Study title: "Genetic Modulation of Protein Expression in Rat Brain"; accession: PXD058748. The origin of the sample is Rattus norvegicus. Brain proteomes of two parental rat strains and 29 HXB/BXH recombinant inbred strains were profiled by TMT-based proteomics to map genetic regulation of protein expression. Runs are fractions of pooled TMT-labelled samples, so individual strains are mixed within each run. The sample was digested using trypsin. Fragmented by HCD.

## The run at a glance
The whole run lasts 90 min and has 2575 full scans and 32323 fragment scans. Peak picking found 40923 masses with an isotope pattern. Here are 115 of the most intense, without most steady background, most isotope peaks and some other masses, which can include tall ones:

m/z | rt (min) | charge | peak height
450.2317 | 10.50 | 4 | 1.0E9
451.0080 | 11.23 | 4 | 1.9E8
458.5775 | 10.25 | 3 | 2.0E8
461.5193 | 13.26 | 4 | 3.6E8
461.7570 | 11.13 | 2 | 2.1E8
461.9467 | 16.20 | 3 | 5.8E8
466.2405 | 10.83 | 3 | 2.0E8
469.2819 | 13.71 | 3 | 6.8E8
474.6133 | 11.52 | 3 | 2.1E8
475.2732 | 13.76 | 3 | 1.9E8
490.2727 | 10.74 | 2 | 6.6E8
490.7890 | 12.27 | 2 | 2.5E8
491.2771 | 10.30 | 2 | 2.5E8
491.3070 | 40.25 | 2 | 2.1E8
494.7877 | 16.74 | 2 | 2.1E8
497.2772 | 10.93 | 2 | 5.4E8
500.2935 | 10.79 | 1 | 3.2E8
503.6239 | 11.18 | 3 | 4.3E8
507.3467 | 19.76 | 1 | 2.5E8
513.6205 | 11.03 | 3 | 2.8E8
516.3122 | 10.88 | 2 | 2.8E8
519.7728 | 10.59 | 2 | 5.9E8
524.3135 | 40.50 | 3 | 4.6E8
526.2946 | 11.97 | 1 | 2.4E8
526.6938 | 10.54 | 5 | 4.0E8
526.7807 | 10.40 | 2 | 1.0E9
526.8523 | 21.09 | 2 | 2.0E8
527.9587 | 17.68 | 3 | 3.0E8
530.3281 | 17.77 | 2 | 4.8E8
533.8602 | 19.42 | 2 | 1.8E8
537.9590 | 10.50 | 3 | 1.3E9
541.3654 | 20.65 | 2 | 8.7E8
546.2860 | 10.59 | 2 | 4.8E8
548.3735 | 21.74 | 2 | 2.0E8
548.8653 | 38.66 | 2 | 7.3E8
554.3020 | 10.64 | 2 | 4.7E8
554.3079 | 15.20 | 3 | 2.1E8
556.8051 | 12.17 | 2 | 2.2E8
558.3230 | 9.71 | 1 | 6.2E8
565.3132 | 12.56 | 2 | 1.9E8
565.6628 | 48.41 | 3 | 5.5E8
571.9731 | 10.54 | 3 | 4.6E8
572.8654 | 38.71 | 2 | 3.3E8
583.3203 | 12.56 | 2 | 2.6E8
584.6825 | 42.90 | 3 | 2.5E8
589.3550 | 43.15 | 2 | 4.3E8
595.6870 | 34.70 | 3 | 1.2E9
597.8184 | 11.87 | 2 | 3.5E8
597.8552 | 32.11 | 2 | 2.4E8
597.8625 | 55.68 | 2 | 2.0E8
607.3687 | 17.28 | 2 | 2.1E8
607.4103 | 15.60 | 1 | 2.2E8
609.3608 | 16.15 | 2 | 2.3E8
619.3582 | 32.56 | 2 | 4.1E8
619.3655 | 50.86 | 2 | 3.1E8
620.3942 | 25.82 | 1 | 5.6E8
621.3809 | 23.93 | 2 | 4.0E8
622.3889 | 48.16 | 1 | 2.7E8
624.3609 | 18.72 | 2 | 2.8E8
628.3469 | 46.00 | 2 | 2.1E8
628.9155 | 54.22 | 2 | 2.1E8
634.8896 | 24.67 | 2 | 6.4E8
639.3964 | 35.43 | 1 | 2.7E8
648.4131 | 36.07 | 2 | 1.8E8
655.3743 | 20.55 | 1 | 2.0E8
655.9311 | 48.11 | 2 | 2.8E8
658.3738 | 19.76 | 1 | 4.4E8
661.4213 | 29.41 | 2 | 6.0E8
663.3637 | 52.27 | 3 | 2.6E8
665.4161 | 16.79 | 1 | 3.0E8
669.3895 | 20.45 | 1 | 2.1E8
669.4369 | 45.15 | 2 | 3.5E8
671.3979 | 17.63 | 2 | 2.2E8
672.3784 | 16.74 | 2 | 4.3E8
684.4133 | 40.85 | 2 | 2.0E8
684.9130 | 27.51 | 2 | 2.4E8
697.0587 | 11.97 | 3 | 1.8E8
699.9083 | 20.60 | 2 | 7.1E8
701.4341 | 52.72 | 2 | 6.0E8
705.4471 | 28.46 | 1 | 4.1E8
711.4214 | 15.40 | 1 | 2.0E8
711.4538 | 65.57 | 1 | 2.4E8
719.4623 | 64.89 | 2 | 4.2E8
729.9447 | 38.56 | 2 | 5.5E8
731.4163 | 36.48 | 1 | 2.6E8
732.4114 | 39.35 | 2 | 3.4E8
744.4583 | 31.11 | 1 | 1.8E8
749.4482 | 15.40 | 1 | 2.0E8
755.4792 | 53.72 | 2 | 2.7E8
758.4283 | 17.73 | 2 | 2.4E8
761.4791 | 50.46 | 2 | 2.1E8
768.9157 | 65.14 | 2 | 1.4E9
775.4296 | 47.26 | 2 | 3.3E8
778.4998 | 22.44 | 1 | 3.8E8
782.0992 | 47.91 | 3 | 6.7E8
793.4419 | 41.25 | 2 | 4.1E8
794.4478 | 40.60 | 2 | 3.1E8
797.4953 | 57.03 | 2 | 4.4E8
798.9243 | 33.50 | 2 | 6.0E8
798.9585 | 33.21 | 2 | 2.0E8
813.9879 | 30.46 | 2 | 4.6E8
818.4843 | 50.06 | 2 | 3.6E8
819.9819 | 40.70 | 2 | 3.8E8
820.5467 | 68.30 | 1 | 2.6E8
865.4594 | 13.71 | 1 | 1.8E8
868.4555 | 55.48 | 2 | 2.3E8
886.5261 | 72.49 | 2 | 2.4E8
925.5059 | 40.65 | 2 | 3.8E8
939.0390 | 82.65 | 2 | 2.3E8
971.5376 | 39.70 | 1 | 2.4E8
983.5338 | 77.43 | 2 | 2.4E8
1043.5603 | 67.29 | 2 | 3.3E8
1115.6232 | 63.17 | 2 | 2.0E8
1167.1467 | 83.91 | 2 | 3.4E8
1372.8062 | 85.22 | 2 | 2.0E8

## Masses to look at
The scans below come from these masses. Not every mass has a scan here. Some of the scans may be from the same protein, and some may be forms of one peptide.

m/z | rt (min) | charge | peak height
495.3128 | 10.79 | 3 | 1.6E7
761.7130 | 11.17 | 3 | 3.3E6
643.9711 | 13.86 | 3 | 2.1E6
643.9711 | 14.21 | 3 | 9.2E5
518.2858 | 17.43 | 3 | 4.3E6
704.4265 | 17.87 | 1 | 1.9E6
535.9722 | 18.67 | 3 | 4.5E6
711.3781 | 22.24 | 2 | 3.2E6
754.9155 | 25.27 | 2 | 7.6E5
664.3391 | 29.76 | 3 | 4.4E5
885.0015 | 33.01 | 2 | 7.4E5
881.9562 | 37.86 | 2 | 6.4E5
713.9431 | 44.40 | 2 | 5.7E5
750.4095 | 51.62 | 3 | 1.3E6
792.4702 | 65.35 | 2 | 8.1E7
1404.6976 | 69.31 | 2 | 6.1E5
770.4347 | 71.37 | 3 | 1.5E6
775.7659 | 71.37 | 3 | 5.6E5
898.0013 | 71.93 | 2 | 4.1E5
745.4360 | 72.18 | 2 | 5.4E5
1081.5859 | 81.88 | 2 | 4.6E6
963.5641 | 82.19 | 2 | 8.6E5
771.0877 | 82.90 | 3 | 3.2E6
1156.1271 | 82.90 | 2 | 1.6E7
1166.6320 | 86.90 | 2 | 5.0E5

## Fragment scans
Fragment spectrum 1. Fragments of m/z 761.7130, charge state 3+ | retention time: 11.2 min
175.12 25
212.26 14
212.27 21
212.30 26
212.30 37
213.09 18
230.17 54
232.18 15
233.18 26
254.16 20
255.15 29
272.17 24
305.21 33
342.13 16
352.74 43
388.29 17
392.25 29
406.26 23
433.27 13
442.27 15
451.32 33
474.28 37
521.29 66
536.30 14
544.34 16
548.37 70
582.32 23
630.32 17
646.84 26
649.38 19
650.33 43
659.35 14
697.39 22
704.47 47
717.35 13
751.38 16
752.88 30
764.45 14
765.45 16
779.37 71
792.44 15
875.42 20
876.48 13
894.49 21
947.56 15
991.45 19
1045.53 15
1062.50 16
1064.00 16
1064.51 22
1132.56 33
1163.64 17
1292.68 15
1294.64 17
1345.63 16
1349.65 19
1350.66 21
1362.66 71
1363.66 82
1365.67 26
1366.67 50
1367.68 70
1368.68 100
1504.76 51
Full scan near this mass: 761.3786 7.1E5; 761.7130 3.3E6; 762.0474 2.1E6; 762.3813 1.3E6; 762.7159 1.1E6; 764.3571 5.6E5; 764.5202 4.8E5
Peaks accounted for: 305.21 is intact tag; 342.13 is EPD internal; 352.74 is y3^2; 406.26 is b1; 451.32 is y1; 474.28 is y6^2; 521.29 is b2; 548.37 is y2; 582.32 is y8^2; 646.84 is y9^2; 650.33 is b3; 704.47 is y3; 751.38 is a4; 752.88 is y11^2; 779.37 is b4; 947.56 is y6; 991.45 is b6; 1163.64 is y8; 1292.68 is y9; 1504.76 is y11
Putative peptide: [TMTpro]-TDEEPDESEAGDRPK[TMTpro]
Estimated confidence: near certain
Alternative assignments: none found
Source protein: X-ray repair cross complementing 5 (Xrcc5, A0ABK0LB79)

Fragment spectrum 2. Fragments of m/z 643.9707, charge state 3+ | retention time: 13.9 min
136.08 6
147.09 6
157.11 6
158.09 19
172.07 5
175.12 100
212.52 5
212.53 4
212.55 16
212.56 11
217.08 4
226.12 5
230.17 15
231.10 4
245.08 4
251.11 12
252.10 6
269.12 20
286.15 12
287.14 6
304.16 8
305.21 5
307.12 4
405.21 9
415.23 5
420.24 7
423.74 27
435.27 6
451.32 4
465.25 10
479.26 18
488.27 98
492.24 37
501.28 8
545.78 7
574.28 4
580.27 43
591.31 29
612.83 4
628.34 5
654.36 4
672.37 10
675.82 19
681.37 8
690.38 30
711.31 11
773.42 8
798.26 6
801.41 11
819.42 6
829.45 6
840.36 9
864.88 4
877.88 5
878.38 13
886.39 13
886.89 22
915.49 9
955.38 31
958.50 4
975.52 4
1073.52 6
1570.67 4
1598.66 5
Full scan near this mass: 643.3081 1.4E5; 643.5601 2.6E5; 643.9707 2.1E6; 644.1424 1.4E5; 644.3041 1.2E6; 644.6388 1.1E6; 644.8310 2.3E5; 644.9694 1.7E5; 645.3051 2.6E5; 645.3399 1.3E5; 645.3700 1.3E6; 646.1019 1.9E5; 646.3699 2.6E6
Peaks accounted for: 157.11 is y1-H2O; 158.09 is y1-NH3; 175.12 is y1; 217.08 is ED-CO internal; 231.10 is TE internal; 245.08 is ED internal; 286.15 is y2-H2O; 287.14 is y2-NH3; 304.16 is y2; 305.21 is intact tag; 405.21 is y3; 415.23 is y7-NH3^2; 423.74 is y7^2; 465.25 is b1; 479.26 is y8-H2O^2; 488.27 is y8^2; 492.24 is y4; 545.78 is y9^2; 574.28 is y5-NH3; 580.27 is b2; 591.31 is y5; 672.37 is y6-H2O; 675.82 is y11^2; 690.38 is y6; 711.31 is b3; 829.45 is y7-NH3; 840.36 is b4; 955.38 is b5; 958.50 is y8-NH3; 975.52 is y8; 1073.52 is y9-NH3
Putative peptide: [TMTpro]-C[Carbamidomethyl]DMEDERVVSTER
Estimated confidence: near certain
Alternative assignments: none found
Source protein: Ras-related protein Rab-3C (Rab3c, P62824)

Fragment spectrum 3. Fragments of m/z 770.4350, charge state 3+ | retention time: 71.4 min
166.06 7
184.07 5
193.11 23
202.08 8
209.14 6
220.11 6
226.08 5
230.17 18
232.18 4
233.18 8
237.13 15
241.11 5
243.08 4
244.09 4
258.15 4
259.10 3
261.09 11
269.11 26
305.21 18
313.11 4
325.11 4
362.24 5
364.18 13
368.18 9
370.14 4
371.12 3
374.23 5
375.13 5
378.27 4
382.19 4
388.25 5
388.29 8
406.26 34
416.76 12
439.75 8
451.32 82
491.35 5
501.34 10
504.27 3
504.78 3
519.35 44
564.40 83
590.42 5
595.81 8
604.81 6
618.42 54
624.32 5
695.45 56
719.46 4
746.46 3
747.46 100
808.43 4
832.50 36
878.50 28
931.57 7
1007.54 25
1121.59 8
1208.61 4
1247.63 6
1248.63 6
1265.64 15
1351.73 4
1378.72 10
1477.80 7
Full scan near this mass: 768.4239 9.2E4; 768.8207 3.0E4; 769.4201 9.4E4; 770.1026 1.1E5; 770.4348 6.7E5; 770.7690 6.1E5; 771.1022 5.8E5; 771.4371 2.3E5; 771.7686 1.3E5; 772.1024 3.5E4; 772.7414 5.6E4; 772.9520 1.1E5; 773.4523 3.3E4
Peaks accounted for: 184.07 is NS-H2O internal; 202.08 is NS internal; 209.14 is VH-CO internal; 226.08 is EN-H2O internal; 237.13 is VH internal; 241.11 is HM-CO internal; 243.08 is EM-H2O internal; 244.09 is EN internal; 258.15 is SGL internal; 259.10 is NSG internal; 261.09 is EM internal; 269.11 is HM internal; 305.21 is intact tag; 368.18 is VHM internal; 375.13 is MEN internal; 378.27 is a1; 382.19 is HML internal; 406.26 is b1; 416.76 is y4^2; 451.32 is y1; 491.35 is a2; 501.34 is b2-H2O; 519.35 is b2; 564.40 is y2; 590.42 is a3; 618.42 is b3; 695.45 is y3; 719.46 is a4; 747.46 is b4; 832.50 is y4; 878.50 is b5; 931.57 is y5; 1007.54 is b6; 1121.59 is b7; 1208.61 is b8; 1247.63 is b9-H2O; 1248.63 is b9-H2O+i; 1265.64 is b9; 1378.72 is b10; 1477.80 is b11
Putative peptide: [TMTpro]-TIVEMENSGLVHMLK[TMTpro]
Estimated confidence: near certain
Alternative assignments: none found
Source protein: Cullin-3 (Cul3, B5DF89)

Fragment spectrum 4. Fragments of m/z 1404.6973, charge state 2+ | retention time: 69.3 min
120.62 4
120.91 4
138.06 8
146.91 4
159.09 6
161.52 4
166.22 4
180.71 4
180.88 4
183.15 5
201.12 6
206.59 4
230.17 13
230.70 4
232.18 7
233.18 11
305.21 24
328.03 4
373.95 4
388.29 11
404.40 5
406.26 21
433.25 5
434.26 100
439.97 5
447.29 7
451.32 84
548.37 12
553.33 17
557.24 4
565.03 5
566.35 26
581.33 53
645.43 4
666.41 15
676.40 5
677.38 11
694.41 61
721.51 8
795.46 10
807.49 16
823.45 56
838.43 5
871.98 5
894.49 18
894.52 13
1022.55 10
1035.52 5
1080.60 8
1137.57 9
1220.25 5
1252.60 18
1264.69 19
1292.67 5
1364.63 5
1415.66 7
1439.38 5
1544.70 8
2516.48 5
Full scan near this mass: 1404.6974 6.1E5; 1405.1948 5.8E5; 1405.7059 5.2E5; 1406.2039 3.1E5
Peaks accounted for: 159.09 is Imm-W; 201.12 is SL internal; 305.21 is intact tag; 406.26 is a1; 434.26 is b1; 451.32 is y1; 553.33 is a2; 566.35 is y2; 581.33 is b2; 666.41 is a3; 676.40 is b3-H2O; 677.38 is y3-NH3; 694.41 is b3; 795.46 is a4; 807.49 is y4; 823.45 is b4; 894.49 is b5; 894.52 is y5; 1022.55 is b6; 1080.60 is y6; 1137.57 is b7; 1252.60 is b8; 1264.69 is y8; 1415.66 is b9; 1544.70 is b10
Putative peptide: [TMTpro]-EFLEAQDDYEPSWSLQDK[TMTpro]
Estimated confidence: near certain
Alternative assignments: none found
Source protein: ADP-ribosylation factor GTPase-activating protein 1 (Arfgap1, Q62848)

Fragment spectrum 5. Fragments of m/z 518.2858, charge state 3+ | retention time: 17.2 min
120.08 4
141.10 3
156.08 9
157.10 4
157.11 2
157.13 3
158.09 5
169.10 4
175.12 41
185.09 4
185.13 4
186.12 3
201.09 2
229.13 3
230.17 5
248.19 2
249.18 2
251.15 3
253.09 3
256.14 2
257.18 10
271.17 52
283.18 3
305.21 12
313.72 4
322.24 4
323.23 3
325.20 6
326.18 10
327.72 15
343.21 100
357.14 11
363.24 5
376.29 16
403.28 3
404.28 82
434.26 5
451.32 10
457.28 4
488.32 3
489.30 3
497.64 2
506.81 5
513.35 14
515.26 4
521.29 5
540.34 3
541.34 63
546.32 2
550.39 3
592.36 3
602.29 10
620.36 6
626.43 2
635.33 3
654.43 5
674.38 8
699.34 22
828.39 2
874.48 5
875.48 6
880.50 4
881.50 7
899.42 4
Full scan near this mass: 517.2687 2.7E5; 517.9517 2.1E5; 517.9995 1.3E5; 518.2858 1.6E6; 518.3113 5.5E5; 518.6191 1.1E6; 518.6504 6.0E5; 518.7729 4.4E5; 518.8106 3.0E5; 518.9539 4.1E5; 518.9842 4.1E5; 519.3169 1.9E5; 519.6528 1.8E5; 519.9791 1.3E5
Peaks accounted for: 141.10 is PA-CO internal; 157.10 is PS-CO internal; 157.11 is y1-H2O; 157.13 is LA-CO internal; 158.09 is y1-NH3; 169.10 is PA internal; 175.12 is y1; 185.09 is PS internal; 185.13 is LA internal; 201.09 is AE internal; 229.13 is y2-NH3; 251.15 is HL internal; 271.17 is b2^2; 305.21 is intact tag; 325.20 is y3-H2O; 326.18 is y3-NH3; 327.72 is b3^2; 343.21 is y3; 357.14 is PSGD internal; 363.24 is b4^2; 376.29 is a1; 404.28 is b1; 513.35 is a2; 515.26 is y5; 541.34 is b2; 602.29 is y6; 626.43 is a3; 654.43 is b3; 699.34 is y7; 828.39 is y8; 899.42 is y9
Putative peptide: [TMTpro]-VHLAEPSGDPAR
Estimated confidence: near certain
Alternative assignments: none found
Source protein: 14 kDa phosphohistidine phosphatase (Phpt1, A6JT83)

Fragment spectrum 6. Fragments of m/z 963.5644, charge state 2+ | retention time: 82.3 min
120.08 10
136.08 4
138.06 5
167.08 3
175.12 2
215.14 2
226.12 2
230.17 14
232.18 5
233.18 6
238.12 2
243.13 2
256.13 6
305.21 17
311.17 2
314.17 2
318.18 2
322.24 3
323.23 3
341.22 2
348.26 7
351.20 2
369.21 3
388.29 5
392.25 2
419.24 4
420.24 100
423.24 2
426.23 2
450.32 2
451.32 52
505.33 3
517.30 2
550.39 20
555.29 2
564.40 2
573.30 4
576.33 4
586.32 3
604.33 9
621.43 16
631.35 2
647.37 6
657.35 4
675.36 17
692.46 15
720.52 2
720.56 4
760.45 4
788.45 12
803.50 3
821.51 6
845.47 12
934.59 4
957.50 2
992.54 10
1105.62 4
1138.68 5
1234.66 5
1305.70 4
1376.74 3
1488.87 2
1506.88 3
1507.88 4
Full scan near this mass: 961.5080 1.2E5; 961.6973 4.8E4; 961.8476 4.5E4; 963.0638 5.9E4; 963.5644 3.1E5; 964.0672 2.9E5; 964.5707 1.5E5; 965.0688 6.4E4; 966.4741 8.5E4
Peaks accounted for: 120.08 is Imm-F; 215.14 is LE-CO internal; 238.12 is PSA-H2O internal; 243.13 is LE internal; 256.13 is PSA internal; 305.21 is intact tag; 314.17 is LEA internal; 318.18 is LGF internal; 369.21 is PSAL internal; 392.25 is a1; 420.24 is b1; 426.23 is PSALG internal; 451.32 is y1; 517.30 is b2; 550.39 is y2; 573.30 is PSALGF internal; 576.33 is a3; 586.32 is b3-H2O; 604.33 is b3; 621.43 is y3; 647.37 is a4; 657.35 is b4-H2O; 675.36 is b4; 692.46 is y4; 760.45 is a5; 788.45 is b5; 803.50 is y5-H2O; 821.51 is y5; 845.47 is b6; 934.59 is y6; 992.54 is b7; 1105.62 is b8; 1138.68 is y8; 1234.66 is b9; 1305.70 is b10; 1376.74 is b11; 1488.87 is y12-H2O; 1506.88 is y12; 1507.88 is y12+i
Putative peptide: [TMTpro]-DPSALGFLEAAVK[TMTpro]
Estimated confidence: near certain
Alternative assignments: none found
Source protein: Synaptotagmin-6 (Syt6, Q62746)

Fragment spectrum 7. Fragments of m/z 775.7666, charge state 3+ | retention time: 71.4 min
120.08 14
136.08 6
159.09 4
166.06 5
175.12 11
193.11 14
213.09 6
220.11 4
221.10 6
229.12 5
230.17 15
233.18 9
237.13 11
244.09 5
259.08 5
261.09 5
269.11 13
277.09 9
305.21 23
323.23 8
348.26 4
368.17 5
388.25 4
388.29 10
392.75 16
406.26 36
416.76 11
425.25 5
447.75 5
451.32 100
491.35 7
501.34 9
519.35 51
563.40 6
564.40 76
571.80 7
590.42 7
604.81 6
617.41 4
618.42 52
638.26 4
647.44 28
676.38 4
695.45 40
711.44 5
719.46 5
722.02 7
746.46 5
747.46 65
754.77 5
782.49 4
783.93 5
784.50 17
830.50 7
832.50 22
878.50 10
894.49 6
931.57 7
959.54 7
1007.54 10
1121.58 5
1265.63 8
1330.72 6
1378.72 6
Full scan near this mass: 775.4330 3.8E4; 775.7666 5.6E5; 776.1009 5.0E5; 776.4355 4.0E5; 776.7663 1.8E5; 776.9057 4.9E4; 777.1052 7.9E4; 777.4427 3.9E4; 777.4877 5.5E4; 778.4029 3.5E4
Relative to scan 3, the neutral mass is about 15.99 Da heavier. Shared peaks include that scan's b3, b4, y1, y2, y3, y4, y4^2 and y5. Moved by the same mass: scan 3's b5 to 894.49.
Peaks accounted for: 229.12 is VE internal; 237.13 is VH internal; 244.09 is EN internal; 259.08 is EM[Oxidation]-H2O internal; 269.11 is HM internal; 277.09 is EM[Oxidation] internal; 305.21 is intact tag; 368.17 is VHM internal; 406.26 is b1; 416.76 is y4^2; 451.32 is y1; 491.35 is a2; 501.34 is b2-H2O; 519.35 is b2; 564.40 is y2; 590.42 is a3; 618.42 is b3; 695.45 is y3; 719.46 is a4; 747.46 is b4; 830.50 is b5-CH4SO; 832.50 is y4; 894.49 is b5; 931.57 is y5; 959.54 is b6-CH4SO; 1330.72 is b10-CH4SO
Putative peptide: [TMTpro]-TIVEM[Oxidation]ENSGLVHMLK[TMTpro]
Estimated confidence: near certain
Alternative assignments: none found
Source protein: Cullin-3 (Cul3, B5DF89)

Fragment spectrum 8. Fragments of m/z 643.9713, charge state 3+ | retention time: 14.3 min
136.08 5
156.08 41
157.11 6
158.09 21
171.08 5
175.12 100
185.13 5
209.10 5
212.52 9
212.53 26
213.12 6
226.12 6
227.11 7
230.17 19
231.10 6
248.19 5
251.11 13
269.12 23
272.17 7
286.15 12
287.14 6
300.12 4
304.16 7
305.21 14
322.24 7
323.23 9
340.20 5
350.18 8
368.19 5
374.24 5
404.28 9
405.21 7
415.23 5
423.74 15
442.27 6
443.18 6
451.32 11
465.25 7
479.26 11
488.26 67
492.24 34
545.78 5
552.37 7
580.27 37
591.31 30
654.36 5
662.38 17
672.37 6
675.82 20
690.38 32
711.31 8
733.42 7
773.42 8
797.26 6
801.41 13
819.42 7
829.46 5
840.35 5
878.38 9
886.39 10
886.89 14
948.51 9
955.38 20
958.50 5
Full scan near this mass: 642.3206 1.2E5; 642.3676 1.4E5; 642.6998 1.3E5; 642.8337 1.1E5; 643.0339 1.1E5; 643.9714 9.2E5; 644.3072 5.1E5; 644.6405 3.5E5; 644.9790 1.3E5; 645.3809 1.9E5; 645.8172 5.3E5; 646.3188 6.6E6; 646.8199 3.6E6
Same precursor as scan 2 and at about the same time. The peaks in common include scan 2's y3, y4, y5, y6, y7^2, y8^2, y9^2 and y11^2.
Peaks accounted for: 157.11 is y1-H2O; 158.09 is y1-NH3; 175.12 is y1; 231.10 is TE internal; 286.15 is y2-H2O; 287.14 is y2-NH3; 304.16 is y2; 305.21 is intact tag; 405.21 is y3; 415.23 is y7-NH3^2; 423.74 is y7^2; 465.25 is b1; 479.26 is y8-H2O^2; 488.26 is y8^2; 492.24 is y4; 545.78 is y9^2; 580.27 is b2; 591.31 is y5; 672.37 is y6-H2O; 675.82 is y11^2; 690.38 is y6; 711.31 is b3; 829.46 is y7-NH3; 840.35 is b4; 955.38 is b5; 958.50 is y8-NH3
Putative peptide: [TMTpro]-C[Carbamidomethyl]DMEDERVVSTER
Estimated confidence: near certain
Alternative assignments: none found
Source protein: Ras-related protein Rab-3C (Rab3c, P62824)

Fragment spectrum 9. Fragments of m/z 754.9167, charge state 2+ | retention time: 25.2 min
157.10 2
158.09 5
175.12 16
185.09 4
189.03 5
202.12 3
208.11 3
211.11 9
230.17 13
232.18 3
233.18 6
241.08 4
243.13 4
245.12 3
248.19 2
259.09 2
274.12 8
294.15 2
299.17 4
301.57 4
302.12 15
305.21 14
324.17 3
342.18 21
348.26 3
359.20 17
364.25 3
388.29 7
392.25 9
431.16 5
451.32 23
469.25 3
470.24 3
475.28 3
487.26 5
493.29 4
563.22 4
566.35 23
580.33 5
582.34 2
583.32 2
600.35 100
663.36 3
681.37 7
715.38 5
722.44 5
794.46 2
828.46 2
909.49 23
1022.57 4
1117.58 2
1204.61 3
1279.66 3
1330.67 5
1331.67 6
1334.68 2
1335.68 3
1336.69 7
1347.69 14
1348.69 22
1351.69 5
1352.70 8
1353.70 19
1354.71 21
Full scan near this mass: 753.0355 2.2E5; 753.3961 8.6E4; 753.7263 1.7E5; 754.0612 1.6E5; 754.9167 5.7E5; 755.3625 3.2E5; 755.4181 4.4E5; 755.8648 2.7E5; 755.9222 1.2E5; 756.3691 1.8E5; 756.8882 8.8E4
Peaks accounted for: 157.10 is PS-CO internal; 158.09 is y1-NH3; 175.12 is y1; 185.09 is PS internal; 245.12 is y2-NH3; 305.21 is intact tag; 342.18 is y3-NH3; 359.20 is y3; 364.25 is a1; 392.25 is b1; 469.25 is y4-H2O; 470.24 is y4-NH3; 475.28 is b2-H2O; 487.26 is y4; 493.29 is b2; 580.33 is b3; 582.34 is y5-H2O; 583.32 is y5-NH3; 600.35 is y5; 663.36 is b4-H2O; 681.37 is b4; 715.38 is y6; 794.46 is b5; 828.46 is y7; 909.49 is b6; 1022.57 is b7; 1117.58 is y10
Putative peptide: [TMTpro]-STSTLDIQPSR
Estimated confidence: near certain
Alternative assignments: none found
Source protein: DDB1- and CUL4-associated factor 5 (Dcaf5, A6HCI8)

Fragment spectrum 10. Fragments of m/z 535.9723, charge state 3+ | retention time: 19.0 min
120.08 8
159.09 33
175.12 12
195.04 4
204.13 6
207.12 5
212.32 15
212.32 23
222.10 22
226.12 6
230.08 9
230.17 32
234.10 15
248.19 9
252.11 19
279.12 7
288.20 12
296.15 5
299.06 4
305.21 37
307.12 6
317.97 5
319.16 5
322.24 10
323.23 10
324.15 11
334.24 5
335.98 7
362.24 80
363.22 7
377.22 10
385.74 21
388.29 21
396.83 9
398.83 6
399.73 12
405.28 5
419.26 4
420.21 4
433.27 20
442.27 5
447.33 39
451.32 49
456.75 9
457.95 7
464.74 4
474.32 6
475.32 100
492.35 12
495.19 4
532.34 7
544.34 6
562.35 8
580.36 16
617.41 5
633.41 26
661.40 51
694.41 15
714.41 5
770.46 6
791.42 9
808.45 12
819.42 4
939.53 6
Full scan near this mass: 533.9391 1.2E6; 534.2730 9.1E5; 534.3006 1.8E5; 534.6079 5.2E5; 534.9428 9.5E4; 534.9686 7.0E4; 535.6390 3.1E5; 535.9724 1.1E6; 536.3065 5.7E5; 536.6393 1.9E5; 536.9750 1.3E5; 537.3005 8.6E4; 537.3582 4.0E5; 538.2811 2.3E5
Peaks accounted for: 159.09 is Imm-W; 252.11 is HN internal; 296.15 is WH-CO internal; 305.21 is intact tag; 324.15 is WH internal; 334.24 is a1; 362.24 is b1; 399.73 is b4^2; 447.33 is a2; 451.32 is y1; 456.75 is b5^2; 464.74 is y5-NH3^2; 475.32 is b2; 495.19 is HNNE internal; 562.35 is y2-H2O; 580.36 is y2; 633.41 is a3; 661.40 is b3; 694.41 is y3; 791.42 is y4-NH3; 808.45 is y4
Putative peptide: [TMTpro]-GIWHNNEK[TMTpro]
Estimated confidence: near certain
Alternative assignments: none found
Source protein: Creatine kinase U-type, mitochondrial (Ckmt1, P25809)

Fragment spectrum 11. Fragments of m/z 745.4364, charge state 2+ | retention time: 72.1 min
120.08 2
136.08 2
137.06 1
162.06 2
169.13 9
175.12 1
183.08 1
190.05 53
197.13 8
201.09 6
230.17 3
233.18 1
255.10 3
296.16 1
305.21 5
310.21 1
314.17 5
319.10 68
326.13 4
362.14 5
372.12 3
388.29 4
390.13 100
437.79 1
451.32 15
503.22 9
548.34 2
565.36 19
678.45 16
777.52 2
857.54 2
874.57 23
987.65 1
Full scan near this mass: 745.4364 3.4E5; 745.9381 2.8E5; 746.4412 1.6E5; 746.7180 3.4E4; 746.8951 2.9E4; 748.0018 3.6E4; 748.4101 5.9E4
Peaks accounted for: 162.06 is a1; 169.13 is PV-CO internal; 183.08 is EA-H2O internal; 190.05 is b1; 197.13 is PV internal; 201.09 is EA internal; 255.10 is b2-CH4SO; 296.16 is EAL-H2O internal; 305.21 is intact tag; 310.21 is IPV internal; 314.17 is EAL internal; 319.10 is b2; 326.13 is b3-CH4SO; 362.14 is a3; 372.12 is b3-H2O; 390.13 is b3; 437.79 is y5^2; 451.32 is y1; 503.22 is b4; 548.34 is y2-NH3; 565.36 is y2; 678.45 is y3; 777.52 is y4; 857.54 is y5-NH3; 874.57 is y5; 987.65 is y6
Putative peptide: [Acetyl]-M[Oxidation]EALIPVINK[TMTpro]
Estimated confidence: near certain
Alternative assignments: none found
Source protein: Dynamin-1-like protein (Dnm1l, O35303)

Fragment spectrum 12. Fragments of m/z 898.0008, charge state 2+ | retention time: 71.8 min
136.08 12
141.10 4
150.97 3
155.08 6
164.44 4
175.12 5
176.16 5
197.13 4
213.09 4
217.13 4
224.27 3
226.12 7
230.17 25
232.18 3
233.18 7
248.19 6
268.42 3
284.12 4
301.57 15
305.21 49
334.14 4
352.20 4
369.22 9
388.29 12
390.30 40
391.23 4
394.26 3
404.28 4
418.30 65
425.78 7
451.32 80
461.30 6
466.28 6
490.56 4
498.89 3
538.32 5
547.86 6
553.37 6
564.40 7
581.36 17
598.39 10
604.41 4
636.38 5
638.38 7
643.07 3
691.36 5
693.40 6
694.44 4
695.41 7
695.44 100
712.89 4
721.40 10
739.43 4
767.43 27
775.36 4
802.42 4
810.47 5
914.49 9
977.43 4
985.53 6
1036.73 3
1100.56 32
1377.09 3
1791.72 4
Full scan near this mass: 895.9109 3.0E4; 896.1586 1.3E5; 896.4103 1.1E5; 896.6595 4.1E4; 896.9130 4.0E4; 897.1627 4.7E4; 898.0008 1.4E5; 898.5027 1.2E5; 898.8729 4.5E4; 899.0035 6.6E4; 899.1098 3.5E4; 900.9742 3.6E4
Peaks accounted for: 136.08 is Imm-Y; 213.09 is DP internal; 284.12 is ADP internal; 305.21 is intact tag; 334.14 is GEF internal; 390.30 is a1; 418.30 is b1; 451.32 is y1; 553.37 is a2; 581.36 is b2; 598.39 is y2; 638.38 is b3; 695.44 is y3; 739.43 is a4; 767.43 is b4; 810.47 is y4; 914.49 is b5; 985.53 is b6; 1100.56 is b7
Putative peptide: [TMTpro]-LYGEFADPFK[TMTpro]
Estimated confidence: near certain
Alternative assignments: none found
Source protein: Nuclear pore complex protein Nup155 (Nup155, P37199)

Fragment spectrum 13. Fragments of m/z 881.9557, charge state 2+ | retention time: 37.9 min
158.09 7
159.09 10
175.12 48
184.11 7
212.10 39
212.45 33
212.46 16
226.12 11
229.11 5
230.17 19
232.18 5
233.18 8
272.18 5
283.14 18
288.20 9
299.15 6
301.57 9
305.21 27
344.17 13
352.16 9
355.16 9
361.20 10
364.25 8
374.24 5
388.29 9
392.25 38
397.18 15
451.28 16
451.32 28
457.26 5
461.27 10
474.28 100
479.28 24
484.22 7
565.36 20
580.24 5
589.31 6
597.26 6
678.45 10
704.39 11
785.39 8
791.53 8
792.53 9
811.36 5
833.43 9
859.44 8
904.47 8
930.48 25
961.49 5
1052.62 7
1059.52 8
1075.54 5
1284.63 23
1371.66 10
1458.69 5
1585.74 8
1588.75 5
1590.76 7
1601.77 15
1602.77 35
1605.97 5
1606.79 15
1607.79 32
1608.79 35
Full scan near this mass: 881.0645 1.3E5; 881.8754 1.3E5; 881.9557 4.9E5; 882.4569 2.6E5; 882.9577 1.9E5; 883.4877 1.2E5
Peaks accounted for: 158.09 is y1-NH3; 159.09 is Imm-W; 175.12 is y1; 226.12 is PQ internal; 305.21 is intact tag; 344.17 is y2-NH3; 355.16 is PQE internal; 361.20 is y2; 364.25 is a1; 392.25 is b1; 451.28 is a2; 457.26 is y3-NH3; 461.27 is b2-H2O; 474.28 is y3; 479.28 is b2; 589.31 is y4; 597.26 is PQEAGN internal; 704.39 is b4; 785.39 is y6-NH3; 833.43 is b5; 859.44 is y7; 904.47 is b6; 930.48 is y8; 961.49 is b7; 1059.52 is y9; 1075.54 is b8; 1284.63 is y11; 1371.66 is y12
Putative peptide: [TMTpro]-SSPQEAGNVDIWR
Estimated confidence: near certain
Alternative assignments: none found
Source protein: Cdc42 effector protein 2 (Cdc42ep2, Q5PQP4)

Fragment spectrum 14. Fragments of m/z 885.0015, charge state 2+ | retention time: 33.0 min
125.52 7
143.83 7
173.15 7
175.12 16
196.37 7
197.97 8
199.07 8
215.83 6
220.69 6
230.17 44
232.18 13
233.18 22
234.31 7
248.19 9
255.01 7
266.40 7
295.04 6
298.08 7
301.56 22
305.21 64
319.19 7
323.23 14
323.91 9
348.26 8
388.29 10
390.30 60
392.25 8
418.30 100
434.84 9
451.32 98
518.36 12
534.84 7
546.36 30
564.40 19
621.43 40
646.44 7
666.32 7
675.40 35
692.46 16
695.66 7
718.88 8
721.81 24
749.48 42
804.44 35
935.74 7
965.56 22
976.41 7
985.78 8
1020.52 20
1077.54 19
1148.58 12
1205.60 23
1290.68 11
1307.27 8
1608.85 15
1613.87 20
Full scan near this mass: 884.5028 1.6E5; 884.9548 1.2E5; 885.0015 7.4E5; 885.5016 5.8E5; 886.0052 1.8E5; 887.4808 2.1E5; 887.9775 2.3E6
Peaks accounted for: 305.21 is intact tag; 390.30 is a1; 418.30 is b1; 451.32 is y1; 518.36 is a2; 546.36 is b2; 564.40 is y2; 621.43 is y3; 675.40 is b3; 692.46 is y4; 749.48 is y5; 804.44 is b4; 965.56 is y7; 1020.52 is b6; 1077.54 is b7; 1148.58 is b8; 1205.60 is b9
Putative peptide: [TMTpro]-IQEESEGAGLK[TMTpro]
Estimated confidence: near certain
Alternative assignments: none found
Source protein: Next to BRCA1 gene 1 protein (Nbr1, Q501R9)

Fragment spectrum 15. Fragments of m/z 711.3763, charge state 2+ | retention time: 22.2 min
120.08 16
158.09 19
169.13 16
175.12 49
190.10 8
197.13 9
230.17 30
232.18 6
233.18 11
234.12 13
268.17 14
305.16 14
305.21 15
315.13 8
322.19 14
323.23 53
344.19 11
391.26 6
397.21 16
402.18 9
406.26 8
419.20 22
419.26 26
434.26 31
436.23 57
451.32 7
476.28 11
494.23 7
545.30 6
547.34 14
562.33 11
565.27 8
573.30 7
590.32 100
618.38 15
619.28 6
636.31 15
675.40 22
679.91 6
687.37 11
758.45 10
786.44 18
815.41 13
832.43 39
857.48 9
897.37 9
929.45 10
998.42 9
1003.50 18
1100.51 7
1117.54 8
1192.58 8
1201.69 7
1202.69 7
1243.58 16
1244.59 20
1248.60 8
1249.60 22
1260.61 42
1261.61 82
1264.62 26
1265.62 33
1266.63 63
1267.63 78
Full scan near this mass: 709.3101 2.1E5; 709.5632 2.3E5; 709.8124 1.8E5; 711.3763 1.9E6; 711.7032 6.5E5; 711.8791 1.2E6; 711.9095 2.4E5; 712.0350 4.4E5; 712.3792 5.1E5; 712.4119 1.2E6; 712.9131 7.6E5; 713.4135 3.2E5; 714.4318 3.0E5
Peaks accounted for: 120.08 is Imm-F; 158.09 is y1-NH3; 175.12 is y1; 268.17 is PVA internal; 305.16 is y2-NH3; 305.21 is intact tag; 315.13 is AEN internal; 322.19 is y2; 391.26 is a1; 397.21 is PVAE internal; 419.20 is y3-NH3; 419.26 is b1; 436.23 is y3; 476.28 is b2; 562.33 is a3; 565.27 is y4; 573.30 is b3-NH3; 590.32 is b3; 619.28 is y5-NH3; 636.31 is y5; 687.37 is b4; 758.45 is a5; 786.44 is b5; 815.41 is y7-NH3; 832.43 is y7; 857.48 is b6; 929.45 is y8-NH3; 1003.50 is y9
Putative peptide: [TMTpro]-NGNPVAENFR
Estimated confidence: near certain
Alternative assignments: none found
Source protein: Prostaglandin reductase 2 (Ptgr2, Q5BK81)

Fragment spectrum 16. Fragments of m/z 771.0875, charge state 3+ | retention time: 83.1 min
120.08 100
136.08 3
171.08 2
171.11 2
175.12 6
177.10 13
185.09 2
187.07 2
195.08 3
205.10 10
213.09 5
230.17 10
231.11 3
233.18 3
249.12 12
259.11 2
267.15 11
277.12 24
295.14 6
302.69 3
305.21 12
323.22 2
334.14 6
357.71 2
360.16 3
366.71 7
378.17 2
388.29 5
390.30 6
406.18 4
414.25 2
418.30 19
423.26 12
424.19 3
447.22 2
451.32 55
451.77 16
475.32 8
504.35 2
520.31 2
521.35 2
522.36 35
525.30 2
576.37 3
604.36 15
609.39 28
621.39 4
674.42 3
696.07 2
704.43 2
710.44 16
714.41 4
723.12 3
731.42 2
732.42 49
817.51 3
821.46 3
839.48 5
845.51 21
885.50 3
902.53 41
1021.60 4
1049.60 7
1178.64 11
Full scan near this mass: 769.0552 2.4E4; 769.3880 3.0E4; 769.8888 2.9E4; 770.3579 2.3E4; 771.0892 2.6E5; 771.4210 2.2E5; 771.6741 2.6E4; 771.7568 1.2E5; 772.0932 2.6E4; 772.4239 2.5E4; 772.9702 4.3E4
Peaks accounted for: 120.08 is Imm-F; 171.11 is LG internal; 177.10 is GF-CO internal; 187.07 is GE internal; 205.10 is GF internal; 249.12 is FE-CO internal; 259.11 is FE-H2O internal; 267.15 is FF-CO internal; 277.12 is FE internal; 295.14 is FF internal; 305.21 is intact tag; 334.14 is GFE internal; 360.16 is FET-H2O internal; 378.17 is FET internal; 390.30 is a1; 406.18 is FEF-H2O internal; 418.30 is b1; 424.19 is FEF internal; 447.22 is LGFE internal; 451.32 is y1; 475.32 is b2; 504.35 is y2-H2O; 522.36 is y2; 576.37 is a3; 604.36 is b3; 609.39 is y3; 704.43 is a4; 710.44 is y4; 714.41 is b4-H2O; 732.42 is b4; 817.51 is a5; 821.46 is y5-H2O; 839.48 is y5; 845.51 is b5; 885.50 is b6-NH3; 902.53 is b6; 1021.60 is a7; 1049.60 is b7; 1178.64 is b8
Putative peptide: [TMTpro]-LGEQLGFEFFETSAK[TMTpro]
Estimated confidence: near certain
Alternative assignments: none found
Source protein: Ras-related protein Rab-3C (Rab3c, P62824)

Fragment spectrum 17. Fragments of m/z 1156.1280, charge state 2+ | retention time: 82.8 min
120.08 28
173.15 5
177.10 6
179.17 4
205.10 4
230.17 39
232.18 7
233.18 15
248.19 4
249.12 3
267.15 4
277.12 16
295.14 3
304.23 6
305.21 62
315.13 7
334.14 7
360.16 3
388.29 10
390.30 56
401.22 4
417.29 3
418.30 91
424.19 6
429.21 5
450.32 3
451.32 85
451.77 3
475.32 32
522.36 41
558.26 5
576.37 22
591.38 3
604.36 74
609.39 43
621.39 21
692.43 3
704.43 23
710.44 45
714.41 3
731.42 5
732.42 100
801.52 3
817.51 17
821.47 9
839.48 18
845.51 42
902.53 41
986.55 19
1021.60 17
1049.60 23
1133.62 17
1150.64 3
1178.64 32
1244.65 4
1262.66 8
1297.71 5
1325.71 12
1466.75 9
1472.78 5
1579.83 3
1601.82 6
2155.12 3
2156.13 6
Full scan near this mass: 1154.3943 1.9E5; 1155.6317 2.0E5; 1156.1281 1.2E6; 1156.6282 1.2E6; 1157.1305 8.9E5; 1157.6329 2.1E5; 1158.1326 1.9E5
Same neutral mass as scan 16, in a different charge state and at about the same time. The peaks in common include scan 16's b6, b7, b8, y1, y2, y3, y4 and y5.
Peaks accounted for: 120.08 is Imm-F; 177.10 is GF-CO internal; 205.10 is GF internal; 249.12 is FE-CO internal; 267.15 is FF-CO internal; 277.12 is FE internal; 295.14 is FF internal; 305.21 is intact tag; 315.13 is GEQ internal; 334.14 is GFE internal; 390.30 is a1; 418.30 is b1; 424.19 is FEF internal; 451.32 is y1; 475.32 is b2; 522.36 is y2; 576.37 is a3; 591.38 is y3-H2O; 604.36 is b3; 609.39 is y3; 692.43 is y4-H2O; 704.43 is a4; 710.44 is y4; 714.41 is b4-H2O; 732.42 is b4; 817.51 is a5; 821.47 is y5-H2O; 839.48 is y5; 845.51 is b5; 902.53 is b6; 986.55 is y6; 1021.60 is a7; 1049.60 is b7; 1133.62 is y7; 1150.64 is a8; 1178.64 is b8; 1244.65 is y8-H2O; 1262.66 is y8; 1297.71 is a9; 1325.71 is b9; 1466.75 is y10; 1472.78 is b10; 1579.83 is y11; 1601.82 is b11
Putative peptide: [TMTpro]-LGEQLGFEFFETSAK[TMTpro]
Estimated confidence: near certain
Alternative assignments: none found
Source protein: Ras-related protein Rab-3C (Rab3c, P62824)

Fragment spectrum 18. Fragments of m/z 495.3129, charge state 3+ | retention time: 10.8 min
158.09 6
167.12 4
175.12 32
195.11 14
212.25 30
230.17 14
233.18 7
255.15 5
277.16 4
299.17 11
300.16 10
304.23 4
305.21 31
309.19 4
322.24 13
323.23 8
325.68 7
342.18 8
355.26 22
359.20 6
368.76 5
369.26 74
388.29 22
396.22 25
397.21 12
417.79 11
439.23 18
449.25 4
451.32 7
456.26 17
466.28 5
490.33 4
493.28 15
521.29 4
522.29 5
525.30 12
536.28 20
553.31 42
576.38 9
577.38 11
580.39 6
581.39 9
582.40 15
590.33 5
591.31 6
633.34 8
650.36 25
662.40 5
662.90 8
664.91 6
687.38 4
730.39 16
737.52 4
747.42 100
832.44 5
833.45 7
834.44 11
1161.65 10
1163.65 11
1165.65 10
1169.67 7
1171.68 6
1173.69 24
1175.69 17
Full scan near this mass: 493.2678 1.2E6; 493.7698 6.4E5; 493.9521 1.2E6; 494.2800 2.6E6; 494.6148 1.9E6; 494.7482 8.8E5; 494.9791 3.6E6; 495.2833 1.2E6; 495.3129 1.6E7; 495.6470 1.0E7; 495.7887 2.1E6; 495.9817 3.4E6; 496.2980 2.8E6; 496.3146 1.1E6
Peaks accounted for: 158.09 is y1-NH3; 167.12 is PP-CO internal; 175.12 is y1; 195.11 is PP internal; 277.16 is y5^2; 305.21 is intact tag; 325.68 is y6^2; 342.18 is y3-NH3; 359.20 is y3; 369.26 is b1^2; 417.79 is b2^2; 439.23 is y4-NH3; 456.26 is y4; 536.28 is y5-NH3; 553.31 is y5; 633.34 is y6-NH3; 650.36 is y6; 730.39 is y7-NH3; 737.52 is b1; 747.42 is y7
Putative peptide: [TMTpro]-K[TMTpro]PPPPPSR
Estimated confidence: near certain
Alternative assignments: none found
Source protein: NHS-like 1 (Nhsl1, A0A8I6ASC1)

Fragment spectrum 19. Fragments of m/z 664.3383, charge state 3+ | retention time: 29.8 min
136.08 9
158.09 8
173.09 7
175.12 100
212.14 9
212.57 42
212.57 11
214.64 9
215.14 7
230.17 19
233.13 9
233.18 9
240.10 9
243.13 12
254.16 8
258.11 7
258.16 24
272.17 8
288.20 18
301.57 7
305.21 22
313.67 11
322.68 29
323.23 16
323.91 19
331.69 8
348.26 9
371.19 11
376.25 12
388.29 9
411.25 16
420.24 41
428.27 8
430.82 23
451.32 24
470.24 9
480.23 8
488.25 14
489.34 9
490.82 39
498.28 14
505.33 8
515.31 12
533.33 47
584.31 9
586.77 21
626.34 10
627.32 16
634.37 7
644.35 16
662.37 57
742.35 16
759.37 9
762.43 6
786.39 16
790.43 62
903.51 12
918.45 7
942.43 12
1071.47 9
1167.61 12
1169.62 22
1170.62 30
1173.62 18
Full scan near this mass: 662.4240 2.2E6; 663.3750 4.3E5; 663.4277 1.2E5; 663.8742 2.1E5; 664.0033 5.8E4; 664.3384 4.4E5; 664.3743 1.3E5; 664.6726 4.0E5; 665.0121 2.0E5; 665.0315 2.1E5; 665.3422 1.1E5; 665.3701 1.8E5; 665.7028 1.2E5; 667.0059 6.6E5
Peaks accounted for: 158.09 is y1-NH3; 175.12 is y1; 214.64 is y3^2; 215.14 is LE-CO internal; 240.10 is EQ-H2O internal; 243.13 is LE internal; 254.16 is PR internal; 258.11 is EQ internal; 258.16 is y4^2; 305.21 is intact tag; 313.67 is y5-H2O^2; 322.68 is y5^2; 371.19 is LEQ internal; 411.25 is y3-NH3; 420.24 is b1; 428.27 is y3; 470.24 is ESPR internal; 480.23 is y8^2; 498.28 is y4-NH3; 505.33 is a2; 515.31 is y4; 533.33 is b2; 626.34 is y5-H2O; 627.32 is y5-NH3; 634.37 is a3; 644.35 is y5; 662.37 is b3; 742.35 is y6-NH3; 759.37 is y6; 762.43 is a4; 786.39 is y13^2; 790.43 is b4; 903.51 is b5; 942.43 is y8-NH3; 1071.47 is y9-NH3
Putative peptide: [TMTpro]-DLEQLEAEDESPRR
Estimated confidence: near certain
Alternative assignments: none found
Source protein: Active breakpoint cluster region-related protein (Abr, A0A8I6A3Q6)

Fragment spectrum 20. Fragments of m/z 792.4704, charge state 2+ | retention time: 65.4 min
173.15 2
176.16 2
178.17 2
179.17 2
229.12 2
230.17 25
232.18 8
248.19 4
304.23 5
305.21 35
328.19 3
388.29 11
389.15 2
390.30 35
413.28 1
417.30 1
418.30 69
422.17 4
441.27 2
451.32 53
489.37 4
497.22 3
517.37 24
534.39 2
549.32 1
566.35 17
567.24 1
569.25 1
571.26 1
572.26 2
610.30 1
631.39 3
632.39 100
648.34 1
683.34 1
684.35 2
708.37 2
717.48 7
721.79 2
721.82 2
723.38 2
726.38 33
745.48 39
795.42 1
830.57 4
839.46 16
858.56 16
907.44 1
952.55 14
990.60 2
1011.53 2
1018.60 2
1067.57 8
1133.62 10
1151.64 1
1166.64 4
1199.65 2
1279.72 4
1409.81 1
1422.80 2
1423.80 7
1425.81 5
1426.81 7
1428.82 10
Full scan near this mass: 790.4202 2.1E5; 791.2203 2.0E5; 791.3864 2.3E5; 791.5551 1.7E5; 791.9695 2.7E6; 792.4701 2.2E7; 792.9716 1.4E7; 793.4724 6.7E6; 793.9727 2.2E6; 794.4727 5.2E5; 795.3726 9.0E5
Peaks accounted for: 229.12 is DI internal; 305.21 is intact tag; 328.19 is VDI internal; 389.15 is IC[Carbamidomethyl]D internal; 390.30 is a1; 418.30 is b1; 441.27 is VDII internal; 451.32 is y1; 489.37 is a2; 517.37 is b2; 549.32 is y2-NH3; 566.35 is y2; 632.39 is b3; 708.37 is y3-H2O; 717.48 is a4; 726.38 is y3; 745.48 is b4; 830.57 is a5; 839.46 is y4; 858.56 is b5; 952.55 is y5; 990.60 is a6; 1018.60 is b6; 1067.57 is y6; 1133.62 is b7; 1166.64 is y7
Putative peptide: [TMTpro]-LVDIIC[Carbamidomethyl]DK[TMTpro]
Estimated confidence: near certain
Alternative assignments: none found
Source protein: Ras-related protein Rab-3C (Rab3c, P62824) (or a close relative)

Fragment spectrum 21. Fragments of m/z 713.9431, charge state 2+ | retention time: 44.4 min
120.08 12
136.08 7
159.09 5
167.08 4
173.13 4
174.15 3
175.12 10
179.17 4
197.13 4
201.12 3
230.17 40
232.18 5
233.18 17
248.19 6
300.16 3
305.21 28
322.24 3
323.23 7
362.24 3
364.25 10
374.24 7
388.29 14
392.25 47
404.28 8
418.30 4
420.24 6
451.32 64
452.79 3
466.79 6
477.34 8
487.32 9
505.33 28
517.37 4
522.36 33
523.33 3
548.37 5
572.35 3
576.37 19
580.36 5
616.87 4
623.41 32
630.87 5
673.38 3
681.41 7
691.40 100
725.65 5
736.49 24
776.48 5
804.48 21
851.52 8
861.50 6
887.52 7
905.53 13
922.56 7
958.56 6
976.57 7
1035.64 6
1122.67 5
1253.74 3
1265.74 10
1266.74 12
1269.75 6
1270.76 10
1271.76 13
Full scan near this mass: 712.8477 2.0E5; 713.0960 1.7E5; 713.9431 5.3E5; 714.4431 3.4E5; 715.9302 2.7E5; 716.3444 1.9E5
Peaks accounted for: 300.16 is LAD internal; 305.21 is intact tag; 364.25 is a1; 392.25 is b1; 451.32 is y1; 477.34 is a2; 487.32 is b2-H2O; 505.33 is b2; 522.36 is y2; 548.37 is a3; 576.37 is b3; 623.41 is y3; 673.38 is b4-H2O; 691.40 is b4; 736.49 is y4; 776.48 is a5; 804.48 is b5; 851.52 is y5; 887.52 is b6-H2O; 905.53 is b6; 922.56 is y6; 958.56 is b7-H2O; 976.57 is b7; 1035.64 is y7
Putative peptide: [TMTpro]-SLADITAK[TMTpro]
Estimated confidence: near certain
Alternative assignments: none found
Source protein: Unconventional myosin-XVI (Myo16, Q9ERC1)

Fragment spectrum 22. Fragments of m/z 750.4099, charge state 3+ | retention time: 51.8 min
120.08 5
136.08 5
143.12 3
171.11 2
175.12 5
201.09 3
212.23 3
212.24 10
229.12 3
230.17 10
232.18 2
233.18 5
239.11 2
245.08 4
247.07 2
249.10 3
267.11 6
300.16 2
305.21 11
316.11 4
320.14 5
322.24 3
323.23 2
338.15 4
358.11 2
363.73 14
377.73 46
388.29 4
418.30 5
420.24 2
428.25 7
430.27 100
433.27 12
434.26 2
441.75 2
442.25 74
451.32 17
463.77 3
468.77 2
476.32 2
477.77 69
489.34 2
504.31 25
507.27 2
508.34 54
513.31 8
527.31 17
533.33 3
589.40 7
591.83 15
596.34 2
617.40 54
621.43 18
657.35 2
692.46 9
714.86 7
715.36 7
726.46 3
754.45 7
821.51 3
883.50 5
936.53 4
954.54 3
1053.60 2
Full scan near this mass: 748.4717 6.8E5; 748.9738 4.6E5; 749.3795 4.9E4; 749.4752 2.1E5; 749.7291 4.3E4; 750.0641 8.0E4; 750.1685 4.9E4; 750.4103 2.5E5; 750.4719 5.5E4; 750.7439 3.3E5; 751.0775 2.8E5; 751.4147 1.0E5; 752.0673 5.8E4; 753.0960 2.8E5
Peaks accounted for: 143.12 is AV-CO internal; 171.11 is AV internal; 201.09 is EA internal; 229.12 is VE internal; 239.11 is HE-CO internal; 245.08 is DE internal; 247.07 is MD internal; 249.10 is HE-H2O internal; 267.11 is HE internal; 300.16 is EAV internal; 305.21 is intact tag; 316.11 is DEA internal; 320.14 is HEA-H2O internal; 338.15 is HEA internal; 377.73 is b4^2; 433.27 is b1; 442.25 is b5^2; 451.32 is y1; 468.77 is y6^2; 476.32 is a2; 477.77 is b6^2; 504.31 is b2; 508.34 is y2; 527.31 is b7^2; 589.40 is a3; 591.83 is b8^2; 617.40 is b3; 621.43 is y3; 657.35 is b9^2; 692.46 is y4; 714.86 is b10^2; 715.36 is b10^2+i; 726.46 is a4; 754.45 is b4; 821.51 is y5; 883.50 is b5; 936.53 is y6; 954.54 is b6; 1053.60 is b7
Putative peptide: [TMTpro]-QALHEAVEMDEAIGK[TMTpro]
Estimated confidence: near certain
Alternative assignments: none found
Source protein: Alkaline phosphatase, tissue-nonspecific isozyme (Alpl, P08289)

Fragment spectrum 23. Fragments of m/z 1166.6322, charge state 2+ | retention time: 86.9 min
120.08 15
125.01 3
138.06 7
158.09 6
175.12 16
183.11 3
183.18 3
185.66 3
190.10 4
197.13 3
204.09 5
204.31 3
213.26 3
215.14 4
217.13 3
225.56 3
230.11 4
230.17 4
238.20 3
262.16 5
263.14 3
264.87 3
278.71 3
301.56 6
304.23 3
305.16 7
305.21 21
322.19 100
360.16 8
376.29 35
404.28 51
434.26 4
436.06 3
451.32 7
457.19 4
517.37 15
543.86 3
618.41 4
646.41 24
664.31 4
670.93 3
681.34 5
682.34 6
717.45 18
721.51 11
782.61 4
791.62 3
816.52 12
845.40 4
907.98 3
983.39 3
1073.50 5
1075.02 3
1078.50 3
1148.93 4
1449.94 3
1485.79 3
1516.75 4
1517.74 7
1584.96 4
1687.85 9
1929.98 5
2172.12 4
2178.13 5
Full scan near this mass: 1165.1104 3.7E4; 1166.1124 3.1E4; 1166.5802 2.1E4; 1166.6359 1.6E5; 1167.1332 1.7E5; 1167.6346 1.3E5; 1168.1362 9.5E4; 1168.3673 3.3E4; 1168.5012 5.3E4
Peaks accounted for: 120.08 is Imm-F; 158.09 is y1-NH3; 175.12 is y1; 197.13 is TL-H2O internal; 215.14 is TL internal; 230.11 is TQ internal; 305.16 is y2-NH3; 305.21 is intact tag; 322.19 is y2; 360.16 is PFD internal; 376.29 is a1; 404.28 is b1; 517.37 is b2; 618.41 is a3; 646.41 is b3; 664.31 is y5-NH3; 681.34 is y5; 717.45 is b4; 816.52 is b5; 1073.50 is y8; 1516.75 is y12
Putative peptide: [TMTpro]-VLEAVTQTLTQYPFDFR
Estimated confidence: near certain
Alternative assignments: none found
Source protein: Ectonucleoside triphosphate diphosphohydrolase 2 (Entpd2, O35795)

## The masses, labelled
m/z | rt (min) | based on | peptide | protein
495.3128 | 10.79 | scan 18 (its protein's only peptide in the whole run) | [TMTpro]-K[TMTpro]PPPPPSR | Nhsl1 (rests on one peptide)
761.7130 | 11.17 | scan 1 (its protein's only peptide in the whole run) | [TMTpro]-TDEEPDESEAGDRPK[TMTpro] | Xrcc5 (rests on one peptide)
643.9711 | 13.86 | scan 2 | [TMTpro]-C[Carbamidomethyl]DMEDERVVSTER | Rab3c
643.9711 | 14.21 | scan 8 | [TMTpro]-C[Carbamidomethyl]DMEDERVVSTER | Rab3c
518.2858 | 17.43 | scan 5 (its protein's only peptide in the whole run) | [TMTpro]-VHLAEPSGDPAR | Phpt1 (rests on one peptide)
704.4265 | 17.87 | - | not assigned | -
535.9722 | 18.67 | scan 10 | [TMTpro]-GIWHNNEK[TMTpro] | Ckmt1
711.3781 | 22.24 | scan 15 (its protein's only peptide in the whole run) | [TMTpro]-NGNPVAENFR | Ptgr2 (rests on one peptide)
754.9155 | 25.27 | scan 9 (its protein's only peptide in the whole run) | [TMTpro]-STSTLDIQPSR | Dcaf5 (rests on one peptide)
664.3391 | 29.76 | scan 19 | [TMTpro]-DLEQLEAEDESPRR | Abr
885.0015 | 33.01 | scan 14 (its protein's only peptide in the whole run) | [TMTpro]-IQEESEGAGLK[TMTpro] | Nbr1 (rests on one peptide)
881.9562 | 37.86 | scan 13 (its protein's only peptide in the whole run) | [TMTpro]-SSPQEAGNVDIWR | Cdc42ep2 (rests on one peptide)
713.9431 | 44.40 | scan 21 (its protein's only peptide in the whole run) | [TMTpro]-SLADITAK[TMTpro] | Myo16 (rests on one peptide)
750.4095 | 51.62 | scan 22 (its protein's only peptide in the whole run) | [TMTpro]-QALHEAVEMDEAIGK[TMTpro] | Alpl (rests on one peptide)
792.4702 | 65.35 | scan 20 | [TMTpro]-LVDIIC[Carbamidomethyl]DK[TMTpro] | Rab3c (or a close relative)
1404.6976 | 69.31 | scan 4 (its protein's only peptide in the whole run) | [TMTpro]-EFLEAQDDYEPSWSLQDK[TMTpro] | Arfgap1 (rests on one peptide)
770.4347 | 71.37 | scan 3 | [TMTpro]-TIVEMENSGLVHMLK[TMTpro] | Cul3
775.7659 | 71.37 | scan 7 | [TMTpro]-TIVEM[Oxidation]ENSGLVHMLK[TMTpro] | Cul3
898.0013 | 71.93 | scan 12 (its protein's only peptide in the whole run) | [TMTpro]-LYGEFADPFK[TMTpro] | Nup155 (rests on one peptide)
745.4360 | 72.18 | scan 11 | [Acetyl]-M[Oxidation]EALIPVINK[TMTpro] | Dnm1l
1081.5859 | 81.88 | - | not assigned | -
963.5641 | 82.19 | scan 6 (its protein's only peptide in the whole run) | [TMTpro]-DPSALGFLEAAVK[TMTpro] | Syt6 (rests on one peptide)
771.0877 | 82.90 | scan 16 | [TMTpro]-LGEQLGFEFFETSAK[TMTpro] | Rab3c
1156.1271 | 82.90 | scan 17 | [TMTpro]-LGEQLGFEFFETSAK[TMTpro] | Rab3c
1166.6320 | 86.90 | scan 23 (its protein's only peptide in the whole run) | [TMTpro]-VLEAVTQTLTQYPFDFR | Entpd2 (rests on one peptide)

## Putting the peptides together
- Scans 2, 8, 16, 17 and 20: 3 peptides of Ras-related protein Rab-3C (Rab3c, P62824). These scans cover residues 145-157, 161-175 and 187-194 of its 227 residues. 1 of the peptides could also come from a close relative.